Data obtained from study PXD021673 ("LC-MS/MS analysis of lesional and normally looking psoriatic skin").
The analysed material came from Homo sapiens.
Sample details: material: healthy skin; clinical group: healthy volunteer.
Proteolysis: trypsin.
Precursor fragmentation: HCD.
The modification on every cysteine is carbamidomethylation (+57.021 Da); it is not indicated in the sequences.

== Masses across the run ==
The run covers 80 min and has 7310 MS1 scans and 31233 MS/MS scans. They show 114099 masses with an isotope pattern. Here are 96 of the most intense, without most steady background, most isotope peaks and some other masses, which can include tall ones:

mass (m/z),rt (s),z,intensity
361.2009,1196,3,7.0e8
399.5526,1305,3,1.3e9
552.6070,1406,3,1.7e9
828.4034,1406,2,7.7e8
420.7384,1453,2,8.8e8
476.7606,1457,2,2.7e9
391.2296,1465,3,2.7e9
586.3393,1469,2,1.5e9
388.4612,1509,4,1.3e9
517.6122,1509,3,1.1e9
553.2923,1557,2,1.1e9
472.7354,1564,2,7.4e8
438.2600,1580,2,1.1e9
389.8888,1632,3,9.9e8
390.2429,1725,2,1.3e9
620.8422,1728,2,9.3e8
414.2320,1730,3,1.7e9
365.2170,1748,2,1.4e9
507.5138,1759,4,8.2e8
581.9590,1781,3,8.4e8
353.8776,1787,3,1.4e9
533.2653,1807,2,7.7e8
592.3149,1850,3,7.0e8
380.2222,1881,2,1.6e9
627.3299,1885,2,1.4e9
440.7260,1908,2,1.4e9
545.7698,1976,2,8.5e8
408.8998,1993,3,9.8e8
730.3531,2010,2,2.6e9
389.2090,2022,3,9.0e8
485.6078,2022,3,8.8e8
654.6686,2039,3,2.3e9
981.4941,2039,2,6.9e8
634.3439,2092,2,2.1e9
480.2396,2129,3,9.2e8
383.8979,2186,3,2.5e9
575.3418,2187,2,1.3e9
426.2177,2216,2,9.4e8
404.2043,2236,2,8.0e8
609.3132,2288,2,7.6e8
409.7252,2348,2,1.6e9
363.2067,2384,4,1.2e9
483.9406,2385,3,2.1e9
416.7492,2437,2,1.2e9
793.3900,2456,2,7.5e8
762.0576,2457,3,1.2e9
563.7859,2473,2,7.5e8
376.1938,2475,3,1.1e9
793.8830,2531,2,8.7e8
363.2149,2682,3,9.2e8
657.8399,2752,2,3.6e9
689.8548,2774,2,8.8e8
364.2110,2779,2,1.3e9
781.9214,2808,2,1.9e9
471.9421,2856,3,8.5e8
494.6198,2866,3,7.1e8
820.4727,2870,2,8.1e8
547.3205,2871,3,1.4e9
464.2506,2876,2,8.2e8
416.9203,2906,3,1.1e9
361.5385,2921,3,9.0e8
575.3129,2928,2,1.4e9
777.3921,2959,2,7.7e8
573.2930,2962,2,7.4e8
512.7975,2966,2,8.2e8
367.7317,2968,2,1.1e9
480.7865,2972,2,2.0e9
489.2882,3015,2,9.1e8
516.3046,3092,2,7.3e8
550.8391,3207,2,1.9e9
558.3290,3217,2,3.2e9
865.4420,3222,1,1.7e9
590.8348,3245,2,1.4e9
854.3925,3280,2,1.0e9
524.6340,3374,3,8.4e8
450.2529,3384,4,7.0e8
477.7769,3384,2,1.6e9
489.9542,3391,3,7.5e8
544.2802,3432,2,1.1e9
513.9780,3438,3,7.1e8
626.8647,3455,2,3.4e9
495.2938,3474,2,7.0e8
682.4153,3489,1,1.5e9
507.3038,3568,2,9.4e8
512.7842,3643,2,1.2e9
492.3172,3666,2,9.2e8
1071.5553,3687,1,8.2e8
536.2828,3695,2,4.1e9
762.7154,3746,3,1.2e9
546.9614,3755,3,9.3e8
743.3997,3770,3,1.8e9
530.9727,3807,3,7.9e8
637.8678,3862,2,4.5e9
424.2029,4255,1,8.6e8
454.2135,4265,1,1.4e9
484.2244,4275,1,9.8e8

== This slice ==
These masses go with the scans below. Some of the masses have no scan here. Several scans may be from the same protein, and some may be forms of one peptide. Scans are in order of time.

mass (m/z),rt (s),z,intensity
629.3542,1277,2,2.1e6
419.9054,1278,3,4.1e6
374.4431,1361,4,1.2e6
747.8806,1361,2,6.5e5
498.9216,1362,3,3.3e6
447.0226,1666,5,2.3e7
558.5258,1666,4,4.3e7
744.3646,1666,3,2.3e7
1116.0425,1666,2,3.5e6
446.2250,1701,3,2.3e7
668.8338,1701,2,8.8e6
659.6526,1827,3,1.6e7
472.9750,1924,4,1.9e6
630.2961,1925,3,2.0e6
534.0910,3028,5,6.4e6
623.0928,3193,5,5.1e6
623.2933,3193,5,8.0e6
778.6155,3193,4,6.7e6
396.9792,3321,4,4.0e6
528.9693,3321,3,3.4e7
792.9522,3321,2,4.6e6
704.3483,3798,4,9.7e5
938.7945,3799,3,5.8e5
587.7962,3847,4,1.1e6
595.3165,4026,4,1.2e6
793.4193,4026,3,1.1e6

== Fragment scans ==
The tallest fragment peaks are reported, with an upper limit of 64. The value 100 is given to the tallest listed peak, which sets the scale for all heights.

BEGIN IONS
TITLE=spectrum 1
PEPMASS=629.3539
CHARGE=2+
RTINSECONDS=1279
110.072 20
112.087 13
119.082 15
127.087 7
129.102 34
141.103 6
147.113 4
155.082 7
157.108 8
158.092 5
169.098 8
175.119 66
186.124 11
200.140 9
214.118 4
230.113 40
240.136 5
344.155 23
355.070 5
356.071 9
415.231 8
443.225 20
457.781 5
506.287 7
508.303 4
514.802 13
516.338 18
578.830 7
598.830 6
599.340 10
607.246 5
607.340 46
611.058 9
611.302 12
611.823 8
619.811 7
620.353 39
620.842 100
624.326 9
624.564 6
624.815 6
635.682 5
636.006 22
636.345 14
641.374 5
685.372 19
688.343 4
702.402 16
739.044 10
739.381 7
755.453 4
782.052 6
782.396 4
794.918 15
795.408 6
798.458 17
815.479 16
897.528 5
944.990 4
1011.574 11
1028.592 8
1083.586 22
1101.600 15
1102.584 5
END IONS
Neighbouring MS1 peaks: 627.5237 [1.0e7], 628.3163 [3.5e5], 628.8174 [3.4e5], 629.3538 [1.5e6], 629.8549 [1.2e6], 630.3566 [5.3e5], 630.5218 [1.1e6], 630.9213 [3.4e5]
Top candidate: TQNVLGEKGRR (very strong)
Source protein: Small ribosomal subunit protein uS3 (RPS3, P23396)
Peak annotations:
112.09,R-NH3 immonium
157.11,y1-H2O+
158.09,y1-NH3+
175.12,y1+
186.12,int. KG
214.12,int. NV
230.11,b2+
344.16,b3+
415.23,a4+
443.23,b4+
457.78,y8++
506.29,y9-NH3++
514.80,y9++
516.34,y4+
578.83,y10++
620.35,precursor-H2O++
620.84,precursor-NH3++
685.37,y6-NH3+
702.40,y6+
798.46,y7-NH3+
815.48,y7+
897.53,y8-NH3+
1011.57,y9-NH3+
1028.59,y9+
1083.59,b10+

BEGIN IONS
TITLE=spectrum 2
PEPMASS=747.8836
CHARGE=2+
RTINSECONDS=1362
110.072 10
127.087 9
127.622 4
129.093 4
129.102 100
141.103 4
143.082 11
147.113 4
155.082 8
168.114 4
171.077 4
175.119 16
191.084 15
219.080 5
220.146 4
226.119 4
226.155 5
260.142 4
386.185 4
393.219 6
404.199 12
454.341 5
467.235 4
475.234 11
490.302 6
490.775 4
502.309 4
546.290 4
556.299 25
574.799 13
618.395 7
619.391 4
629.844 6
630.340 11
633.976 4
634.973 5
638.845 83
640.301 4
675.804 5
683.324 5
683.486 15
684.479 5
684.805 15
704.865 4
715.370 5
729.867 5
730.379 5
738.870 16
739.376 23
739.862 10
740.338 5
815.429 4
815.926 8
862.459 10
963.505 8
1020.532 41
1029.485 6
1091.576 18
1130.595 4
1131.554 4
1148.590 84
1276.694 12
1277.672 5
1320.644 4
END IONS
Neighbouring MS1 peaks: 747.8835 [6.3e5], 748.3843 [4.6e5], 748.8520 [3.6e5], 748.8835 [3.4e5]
Top candidate: SMKGAGTDEKTLTR (very strong)
Source protein: Annexin A6 (ANXA6, P08133)
Peak annotations:
175.12,y1+
191.08,a2+
219.08,b2+
260.14,int. MK
386.19,b4-H2O+
404.20,b4+
475.23,b5+
490.30,y4+
546.29,y10++
574.80,y11++
618.40,y5+
629.84,y12-H2O++
630.34,y12-NH3++
638.85,y12++
738.87,precursor-H2O++
739.38,precursor-NH3++
862.46,y7+
963.51,y8+
1020.53,y9+
1091.58,y10+
1130.60,y11-H2O+
1131.55,y11-NH3+
1148.59,y11+
1276.69,y12+
1320.64,b13+

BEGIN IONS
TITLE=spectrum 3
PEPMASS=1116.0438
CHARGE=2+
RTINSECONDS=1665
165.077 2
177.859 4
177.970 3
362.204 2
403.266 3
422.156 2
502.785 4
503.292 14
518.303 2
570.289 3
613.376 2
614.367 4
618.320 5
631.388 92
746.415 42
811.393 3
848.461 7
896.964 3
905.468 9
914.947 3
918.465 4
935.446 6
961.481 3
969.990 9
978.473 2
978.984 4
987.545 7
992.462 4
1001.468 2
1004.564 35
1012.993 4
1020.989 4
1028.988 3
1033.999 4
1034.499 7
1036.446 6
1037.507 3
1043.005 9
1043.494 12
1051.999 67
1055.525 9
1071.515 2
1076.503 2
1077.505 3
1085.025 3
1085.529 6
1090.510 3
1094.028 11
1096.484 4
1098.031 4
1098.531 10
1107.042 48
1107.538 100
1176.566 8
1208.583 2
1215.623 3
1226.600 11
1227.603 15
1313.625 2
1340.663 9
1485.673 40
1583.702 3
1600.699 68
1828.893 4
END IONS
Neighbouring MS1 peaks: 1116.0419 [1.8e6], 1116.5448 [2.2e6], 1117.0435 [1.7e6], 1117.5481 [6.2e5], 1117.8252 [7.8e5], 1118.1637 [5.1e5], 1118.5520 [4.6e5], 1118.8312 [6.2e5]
Top candidate: YEELQQTAGRHGDDLRNTK (very strong)
Source protein: Keratin, type II cytoskeletal 5 (KRT5, P13647) (or a close relative)
Peak annotations:
362.20,y3+
422.16,b3+
518.30,y4+
613.38,y5-H2O+
614.37,y5-NH3+
631.39,y5+
746.42,y6+
896.96,y16-NH3++
905.47,y16++
918.47,y8+
935.45,b16++
961.48,y17-NH3++
969.99,y17++
992.46,b17++
1037.51,y9-H2O+
1055.53,y9+
1107.04,precursor-H2O++
1107.54,precursor-NH3++
1176.57,b10+
1313.63,b11+
1485.67,b13+
1600.70,b14+

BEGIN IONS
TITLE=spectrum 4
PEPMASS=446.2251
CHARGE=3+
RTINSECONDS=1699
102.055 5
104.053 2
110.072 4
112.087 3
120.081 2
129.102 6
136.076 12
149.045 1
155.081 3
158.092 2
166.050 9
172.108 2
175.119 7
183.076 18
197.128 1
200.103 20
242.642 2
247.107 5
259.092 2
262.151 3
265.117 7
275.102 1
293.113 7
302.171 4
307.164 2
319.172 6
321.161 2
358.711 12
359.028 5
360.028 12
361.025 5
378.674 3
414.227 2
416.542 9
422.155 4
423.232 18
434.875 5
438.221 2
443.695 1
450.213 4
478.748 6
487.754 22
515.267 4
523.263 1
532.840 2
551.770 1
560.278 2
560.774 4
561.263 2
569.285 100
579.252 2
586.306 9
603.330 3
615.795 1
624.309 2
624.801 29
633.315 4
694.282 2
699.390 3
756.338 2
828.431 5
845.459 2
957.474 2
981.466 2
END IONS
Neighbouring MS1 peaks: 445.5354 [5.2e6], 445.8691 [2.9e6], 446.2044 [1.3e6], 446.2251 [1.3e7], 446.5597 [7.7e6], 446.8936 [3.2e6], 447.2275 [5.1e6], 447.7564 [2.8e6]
Top candidate: AQYEEIANRSR (very strong)
Source protein: Keratin, type II cytoskeletal 5 (KRT5, P13647) (or a close relative)
Peak annotations:
102.06,E immonium
112.09,R-NH3 immonium
136.08,Y immonium
158.09,y1-NH3+
172.11,a2+
175.12,y1+
183.08,b2-NH3+
200.10,b2+
259.09,int. EE
262.15,y2+
265.12,int. YE-CO
275.10,int. YE-H2O
293.11,int. YE
302.17,y5++
358.71,y6++
414.23,y7-H2O++
422.16,int. YEE
423.23,y7++
478.75,y8-H2O++
487.75,y8++
515.27,y4-NH3+
560.28,y9-H2O++
560.77,y9-NH3++
569.29,y9++
586.31,y5-NH3+
603.33,y5+
624.31,y10-H2O++
624.80,y10-NH3++
633.32,y10++
699.39,y6-NH3+
828.43,y7-NH3+
845.46,y7+
957.47,y8-NH3+

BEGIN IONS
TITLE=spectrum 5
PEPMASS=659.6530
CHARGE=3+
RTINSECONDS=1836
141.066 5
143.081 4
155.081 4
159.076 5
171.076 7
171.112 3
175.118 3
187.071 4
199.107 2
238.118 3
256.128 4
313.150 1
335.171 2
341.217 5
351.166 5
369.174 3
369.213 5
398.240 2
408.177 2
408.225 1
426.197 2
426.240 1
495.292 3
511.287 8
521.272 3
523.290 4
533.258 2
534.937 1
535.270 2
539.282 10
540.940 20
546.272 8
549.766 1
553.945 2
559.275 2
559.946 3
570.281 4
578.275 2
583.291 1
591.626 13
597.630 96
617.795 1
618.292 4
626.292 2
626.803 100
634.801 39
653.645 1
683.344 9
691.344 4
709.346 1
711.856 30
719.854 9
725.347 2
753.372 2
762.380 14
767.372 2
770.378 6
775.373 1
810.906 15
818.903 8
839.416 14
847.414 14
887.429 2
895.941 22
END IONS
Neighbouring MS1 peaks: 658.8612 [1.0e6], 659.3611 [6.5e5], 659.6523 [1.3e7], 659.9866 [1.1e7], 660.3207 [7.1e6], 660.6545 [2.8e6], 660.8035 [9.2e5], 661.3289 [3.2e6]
Top candidate: no confident match

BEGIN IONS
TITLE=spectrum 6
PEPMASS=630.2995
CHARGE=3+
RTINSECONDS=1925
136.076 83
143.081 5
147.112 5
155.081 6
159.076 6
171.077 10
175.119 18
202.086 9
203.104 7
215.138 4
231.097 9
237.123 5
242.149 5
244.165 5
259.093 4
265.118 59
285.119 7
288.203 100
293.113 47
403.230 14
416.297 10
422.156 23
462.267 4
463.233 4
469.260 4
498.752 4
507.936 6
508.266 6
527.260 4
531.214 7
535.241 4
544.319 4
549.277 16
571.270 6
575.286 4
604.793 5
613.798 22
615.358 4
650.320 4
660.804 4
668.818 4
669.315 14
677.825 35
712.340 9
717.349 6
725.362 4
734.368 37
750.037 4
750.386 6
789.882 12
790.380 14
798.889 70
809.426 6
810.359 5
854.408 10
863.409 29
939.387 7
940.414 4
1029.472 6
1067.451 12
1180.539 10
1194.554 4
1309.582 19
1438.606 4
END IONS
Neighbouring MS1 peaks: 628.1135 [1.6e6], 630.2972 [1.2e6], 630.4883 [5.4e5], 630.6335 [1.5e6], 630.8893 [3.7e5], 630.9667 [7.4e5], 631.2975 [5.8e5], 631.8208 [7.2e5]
Relative to scan 3, the neutral mass is about 342.20 Da lighter. Shared peaks include scan 3's b3+. Shifted by that mass, divided by the ion's charge: scan 3's y16++ to 734.37 (y13++ here), y17++ to 798.89 (y14++ here).
Top candidate: YEELQQ[+0.9840]TAGRHGDDLR (very strong)
Source protein: Keratin, type II cytoskeletal 5 (KRT5, P13647) (or a close relative)
Peak annotations:
136.08,Y immonium
175.12,y1+
203.10,int. Q[+0.9840]T-CO
231.10,int. Q[+0.9840]T
242.15,int. LQ
259.09,int. EE
265.12,a2+
288.20,y2+
293.11,b2+
403.23,y3+
422.16,b3+
463.23,y8++
498.75,y9++
535.24,b4+
549.28,y10++
604.79,y11-H2O++
613.80,y11++
668.82,y12-H2O++
669.32,y12-NH3++
677.83,y12++
712.34,y6+
725.36,y13-H2O++
734.37,y13++
789.88,y14-H2O++
790.38,y14-NH3++
798.89,y14++
854.41,y15-H2O++
863.41,y15++

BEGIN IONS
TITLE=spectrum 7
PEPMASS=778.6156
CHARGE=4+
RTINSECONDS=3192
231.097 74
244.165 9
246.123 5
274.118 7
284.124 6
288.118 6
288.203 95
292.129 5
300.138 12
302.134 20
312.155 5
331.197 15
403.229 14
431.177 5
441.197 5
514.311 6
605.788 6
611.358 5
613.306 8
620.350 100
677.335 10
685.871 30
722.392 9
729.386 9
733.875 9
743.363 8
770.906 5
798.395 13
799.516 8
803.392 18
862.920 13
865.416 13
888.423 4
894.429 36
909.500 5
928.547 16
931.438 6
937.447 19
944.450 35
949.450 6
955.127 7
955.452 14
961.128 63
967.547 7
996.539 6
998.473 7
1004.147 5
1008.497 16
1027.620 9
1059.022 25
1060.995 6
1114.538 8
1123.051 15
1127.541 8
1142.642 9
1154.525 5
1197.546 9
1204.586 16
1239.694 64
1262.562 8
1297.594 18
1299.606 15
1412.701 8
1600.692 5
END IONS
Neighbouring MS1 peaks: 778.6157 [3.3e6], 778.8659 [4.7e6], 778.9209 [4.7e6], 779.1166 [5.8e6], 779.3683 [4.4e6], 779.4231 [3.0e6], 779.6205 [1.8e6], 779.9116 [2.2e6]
Top candidate: TEAESWYQTKYEELQQTAGRHGDDLR (very strong)
Source protein: Keratin, type II cytoskeletal 5 (KRT5, P13647) (or a close relative)
Peak annotations:
231.10,b2+
246.12,int. SW-CO
274.12,int. SW
284.12,b3-H2O+
288.12,int. AES
288.20,y2+
292.13,int. YQ
302.13,b3+
403.23,y3+
431.18,b4+
613.31,y11++
677.34,y12++
733.88,y13++
798.40,y14++
803.39,y20+++
862.92,y15++
894.43,y22+++
937.45,y23+++
944.45,y16++
961.13,y24+++
1008.50,y17++
1059.02,y18++
1114.54,y19-NH3++
1123.05,y19++
1204.59,y20++
1297.59,b22++
Another precursor seems to contribute: VSMPDVELNLKSPK (2+, m/z 778.92): y2+ 244.17, y3+ 331.20, y8+ 928.55, y9+ 1027.62, y10+ 1142.64, y11+ 1239.69

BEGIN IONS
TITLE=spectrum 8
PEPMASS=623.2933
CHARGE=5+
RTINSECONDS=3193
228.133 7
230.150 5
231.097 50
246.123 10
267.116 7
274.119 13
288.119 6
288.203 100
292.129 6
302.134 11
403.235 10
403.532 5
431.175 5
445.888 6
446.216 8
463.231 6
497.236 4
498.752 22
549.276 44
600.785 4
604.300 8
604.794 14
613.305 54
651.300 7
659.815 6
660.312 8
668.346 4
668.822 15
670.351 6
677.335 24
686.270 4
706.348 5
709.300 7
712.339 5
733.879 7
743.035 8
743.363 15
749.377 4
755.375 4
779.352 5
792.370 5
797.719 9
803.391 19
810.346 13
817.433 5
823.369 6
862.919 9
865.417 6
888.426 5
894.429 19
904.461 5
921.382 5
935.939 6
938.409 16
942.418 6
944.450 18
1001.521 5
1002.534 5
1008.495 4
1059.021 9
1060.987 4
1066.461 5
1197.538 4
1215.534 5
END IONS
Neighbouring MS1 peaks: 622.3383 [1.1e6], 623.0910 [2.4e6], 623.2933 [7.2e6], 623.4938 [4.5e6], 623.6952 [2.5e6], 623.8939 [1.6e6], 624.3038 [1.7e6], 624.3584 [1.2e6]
Top candidate: TEAESWYQTKYEELQQTAGRHGDDLR picked at isotope +1 (strong)
Source protein: Keratin, type II cytoskeletal 5 (KRT5, P13647) (or a close relative)
Peak annotations:
230.15,int. TK
231.10,b2+
246.12,int. SW-CO
274.12,int. SW
288.12,int. AES
288.20,y2+
292.13,int. YQ
302.13,b3+
431.18,b4+
463.23,y8++
498.75,y9++
549.28,y10++
604.30,y11-H2O++
604.79,y11-NH3++
613.31,y11++
668.82,y12-NH3++
677.34,y12++
706.35,y18+++
712.34,y6+
733.88,y13++
803.39,y20+++
862.92,y15++
894.43,y22+++
935.94,y16-NH3++
944.45,y16++
1008.50,y17++
1059.02,y18++

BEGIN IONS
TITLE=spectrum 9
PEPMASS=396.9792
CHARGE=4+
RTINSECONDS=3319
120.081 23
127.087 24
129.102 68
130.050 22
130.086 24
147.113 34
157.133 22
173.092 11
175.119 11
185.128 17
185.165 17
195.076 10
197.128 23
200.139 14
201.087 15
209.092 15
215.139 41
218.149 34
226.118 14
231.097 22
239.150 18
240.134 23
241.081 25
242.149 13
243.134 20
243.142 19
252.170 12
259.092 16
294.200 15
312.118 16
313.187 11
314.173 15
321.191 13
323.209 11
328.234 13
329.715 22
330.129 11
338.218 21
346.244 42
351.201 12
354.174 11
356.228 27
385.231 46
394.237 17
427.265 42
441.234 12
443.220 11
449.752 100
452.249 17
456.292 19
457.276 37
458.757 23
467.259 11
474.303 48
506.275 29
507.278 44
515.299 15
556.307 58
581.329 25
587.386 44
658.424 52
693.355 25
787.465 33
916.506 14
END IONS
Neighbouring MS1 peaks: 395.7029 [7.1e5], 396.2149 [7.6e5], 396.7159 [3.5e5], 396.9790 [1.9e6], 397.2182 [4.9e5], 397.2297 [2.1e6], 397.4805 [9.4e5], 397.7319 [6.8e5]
Top candidate: NKLAELEEALQKAK (very strong)
Source protein: Keratin, type II cytoskeletal 5 (KRT5, P13647) (or a close relative)
Peak annotations:
129.10,y1-H2O+
130.09,y1-NH3+
147.11,y1+
157.13,int. LA-CO
173.09,int. AE-CO
185.13,int. LA
200.14,y2-H2O+
201.09,int. AE
215.14,int. EL-CO
218.15,y2+
226.12,b2-NH3+
231.10,int. EE-CO
241.08,int. EE-H2O
242.15,int. LQ
243.13,int. EL
243.14,b2+
259.09,int. EE
294.20,y5++
312.12,int. EEA-H2O
313.19,int. ALQ
314.17,int. LAE
328.23,a3+
329.72,y6++
330.13,int. EEA
338.22,b3-H2O+
346.24,y3+
356.23,b3+
385.23,y7-H2O++
394.24,y7++
427.27,b4+
449.75,y8-H2O++
456.29,y4-H2O+
457.28,y4-NH3+
458.76,y8++
474.30,y4+
515.30,y9++
556.31,b5+
587.39,y5+
658.42,y6+
787.47,y7+
916.51,y8+

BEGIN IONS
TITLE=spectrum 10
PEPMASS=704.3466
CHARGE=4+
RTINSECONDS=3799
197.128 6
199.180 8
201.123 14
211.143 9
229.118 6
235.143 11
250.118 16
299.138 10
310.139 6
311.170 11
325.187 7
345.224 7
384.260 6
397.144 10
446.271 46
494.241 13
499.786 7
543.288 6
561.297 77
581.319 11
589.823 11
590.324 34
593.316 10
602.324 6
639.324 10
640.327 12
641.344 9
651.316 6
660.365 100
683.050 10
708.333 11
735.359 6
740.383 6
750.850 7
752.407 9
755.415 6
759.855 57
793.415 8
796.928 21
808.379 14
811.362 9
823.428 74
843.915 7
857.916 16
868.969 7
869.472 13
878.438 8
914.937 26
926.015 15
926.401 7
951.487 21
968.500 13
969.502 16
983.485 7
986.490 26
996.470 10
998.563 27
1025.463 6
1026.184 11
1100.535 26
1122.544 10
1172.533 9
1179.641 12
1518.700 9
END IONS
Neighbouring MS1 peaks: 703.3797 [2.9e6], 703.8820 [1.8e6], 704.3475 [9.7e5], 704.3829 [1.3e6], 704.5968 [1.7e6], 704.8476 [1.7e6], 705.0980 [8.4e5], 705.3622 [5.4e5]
Top candidate: SMKFVDGLMIHSGDPVNYYVDTAVR (very strong)
Source protein: Small ribosomal subunit protein uS3 (RPS3, P23396)
Peak annotations:
197.13,int. PV
311.17,int. PVN
345.22,y3+
397.14,int. HSGD
446.27,y4+
494.24,b4+
543.29,y5-H2O+
561.30,y5+
593.32,b5+
660.37,y6+
708.33,b6+
750.85,b14-H2O++
759.86,b14++
808.38,b15++
823.43,y7+
857.92,b16++
878.44,b8+
914.94,b17++
986.49,y8+
996.47,b18++
1100.54,y9+
1518.70,b14+

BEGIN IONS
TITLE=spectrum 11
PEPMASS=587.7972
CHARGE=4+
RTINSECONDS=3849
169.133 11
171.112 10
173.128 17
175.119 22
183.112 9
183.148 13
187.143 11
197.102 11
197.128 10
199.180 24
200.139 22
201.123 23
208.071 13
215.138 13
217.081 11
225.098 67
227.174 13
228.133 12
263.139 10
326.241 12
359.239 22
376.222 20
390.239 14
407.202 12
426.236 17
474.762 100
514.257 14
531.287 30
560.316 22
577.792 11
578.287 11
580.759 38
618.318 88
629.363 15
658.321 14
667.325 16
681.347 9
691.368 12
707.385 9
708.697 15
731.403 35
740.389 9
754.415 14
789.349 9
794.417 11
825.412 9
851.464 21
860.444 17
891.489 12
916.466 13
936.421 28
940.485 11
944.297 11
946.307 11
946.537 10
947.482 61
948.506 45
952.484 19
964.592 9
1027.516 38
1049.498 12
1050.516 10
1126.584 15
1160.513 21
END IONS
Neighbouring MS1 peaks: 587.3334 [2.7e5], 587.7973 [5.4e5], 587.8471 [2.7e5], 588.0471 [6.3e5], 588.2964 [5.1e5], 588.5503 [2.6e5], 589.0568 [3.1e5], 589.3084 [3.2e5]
Top candidate: SHFGRDLMTDLKSEISGDLAR (very strong)
Source protein: Annexin A6 (ANXA6, P08133)
Peak annotations:
175.12,y1+
197.10,a2+
225.10,b2+
359.24,y3+
407.20,b7++
514.26,y5-NH3+
531.29,y5+
580.76,b10++
618.32,y6+
708.70,y19+++
731.40,y7+
860.44,y8+
947.48,y9+
1160.51,b10+

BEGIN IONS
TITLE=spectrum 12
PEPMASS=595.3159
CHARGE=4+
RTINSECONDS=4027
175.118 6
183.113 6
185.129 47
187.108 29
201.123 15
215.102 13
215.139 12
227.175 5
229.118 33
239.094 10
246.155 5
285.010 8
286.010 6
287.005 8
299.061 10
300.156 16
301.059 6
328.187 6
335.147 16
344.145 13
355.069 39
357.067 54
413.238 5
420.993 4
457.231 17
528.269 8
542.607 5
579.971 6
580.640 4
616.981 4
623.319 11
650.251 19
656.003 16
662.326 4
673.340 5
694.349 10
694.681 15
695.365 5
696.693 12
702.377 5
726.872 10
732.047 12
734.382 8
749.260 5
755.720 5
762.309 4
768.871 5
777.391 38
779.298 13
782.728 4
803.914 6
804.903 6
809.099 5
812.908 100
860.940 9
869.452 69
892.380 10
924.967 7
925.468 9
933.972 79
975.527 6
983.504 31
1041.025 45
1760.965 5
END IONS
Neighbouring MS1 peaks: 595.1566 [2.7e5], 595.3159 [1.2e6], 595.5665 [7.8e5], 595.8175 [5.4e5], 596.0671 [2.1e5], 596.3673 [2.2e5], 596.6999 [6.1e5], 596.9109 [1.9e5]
Top candidate: LALDVEIATYRKLLEGEECR (very strong)
Source protein: Keratin, type II cytoskeletal 5 (KRT5, P13647) (or a close relative)
Peak annotations:
175.12,y1+
185.13,b2+
187.11,int. DV-CO
201.12,int. LD-CO
215.10,int. DV
227.18,int. LL
229.12,int. LD
300.16,int. ALD
328.19,int. LDV
335.15,y2+
344.15,int. DVE
413.24,b4+
457.23,int. LDVE
579.97,y14+++
650.25,y5+
656.00,y16+++
694.35,y17+++
694.68,y17+++ isotope
726.87,y11++
732.05,y18+++
755.72,y19+++
768.87,y12-NH3++
777.39,y12++
779.30,y6+
803.91,y13-H2O++
812.91,y13++
860.94,y14-NH3++
869.45,y14++
892.38,y7+
924.97,y15-H2O++
925.47,y15-NH3++
933.97,y15++
983.50,y16++
1041.03,y17++

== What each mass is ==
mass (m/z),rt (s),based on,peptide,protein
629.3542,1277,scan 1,TQNVLGEKGRR,RPS3
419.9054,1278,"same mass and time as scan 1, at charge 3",TQNVLGEKGRR,RPS3
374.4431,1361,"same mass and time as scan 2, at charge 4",SMKGAGTDEKTLTR,ANXA6
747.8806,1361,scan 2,SMKGAGTDEKTLTR,ANXA6
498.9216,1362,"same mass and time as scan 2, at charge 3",SMKGAGTDEKTLTR,ANXA6
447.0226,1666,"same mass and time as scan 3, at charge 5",YEELQQTAGRHGDDLRNTK,KRT5 (or a close relative)
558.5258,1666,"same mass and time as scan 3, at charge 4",YEELQQTAGRHGDDLRNTK,KRT5 (or a close relative)
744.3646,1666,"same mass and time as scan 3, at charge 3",YEELQQTAGRHGDDLRNTK,KRT5 (or a close relative)
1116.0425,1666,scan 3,YEELQQTAGRHGDDLRNTK,KRT5 (or a close relative)
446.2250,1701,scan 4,AQYEEIANRSR,KRT5 (or a close relative)
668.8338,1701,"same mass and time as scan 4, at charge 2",AQYEEIANRSR,KRT5 (or a close relative)
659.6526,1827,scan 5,unlabelled,-
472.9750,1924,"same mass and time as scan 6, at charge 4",YEELQQ[+0.9840]TAGRHGDDLR,KRT5 (or a close relative)
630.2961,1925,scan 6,YEELQQ[+0.9840]TAGRHGDDLR,KRT5 (or a close relative)
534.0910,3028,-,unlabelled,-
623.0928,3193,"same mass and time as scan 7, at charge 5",TEAESWYQTKYEELQQTAGRHGDDLR,KRT5 (or a close relative)
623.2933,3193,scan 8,TEAESWYQTKYEELQQTAGRHGDDLR picked at isotope +1,KRT5 (or a close relative)
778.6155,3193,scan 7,TEAESWYQTKYEELQQTAGRHGDDLR,KRT5 (or a close relative)
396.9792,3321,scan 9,NKLAELEEALQKAK,KRT5 (or a close relative)
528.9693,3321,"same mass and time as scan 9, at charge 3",NKLAELEEALQKAK,KRT5 (or a close relative)
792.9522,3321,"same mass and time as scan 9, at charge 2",NKLAELEEALQKAK,KRT5 (or a close relative)
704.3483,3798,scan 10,SMKFVDGLMIHSGDPVNYYVDTAVR,RPS3
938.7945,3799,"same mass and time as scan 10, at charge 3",SMKFVDGLMIHSGDPVNYYVDTAVR,RPS3
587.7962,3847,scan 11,SHFGRDLMTDLKSEISGDLAR,ANXA6
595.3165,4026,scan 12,LALDVEIATYRKLLEGEECR,KRT5 (or a close relative)
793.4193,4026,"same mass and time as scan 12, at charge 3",LALDVEIATYRKLLEGEECR,KRT5 (or a close relative)

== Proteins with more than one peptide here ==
- Scans 1 and 10: 2 peptides of Small ribosomal subunit protein uS3 (RPS3, P23396). These scans cover residues 55-65 and 149-173 of its 243 residues.
- Scans 2 and 11: 2 peptides of Annexin A6 (ANXA6, P08133). These scans cover residues 407-427 and 611-624 of its 673 residues.
- Scans 3, 4, 6, 7, 8, 9 and 12: 6 peptides of Keratin, type II cytoskeletal 5 (KRT5, P13647). These scans cover residues 344-383, 430-443 and 461-480 of its 590 residues. 1 of the peptides could also come from a close relative.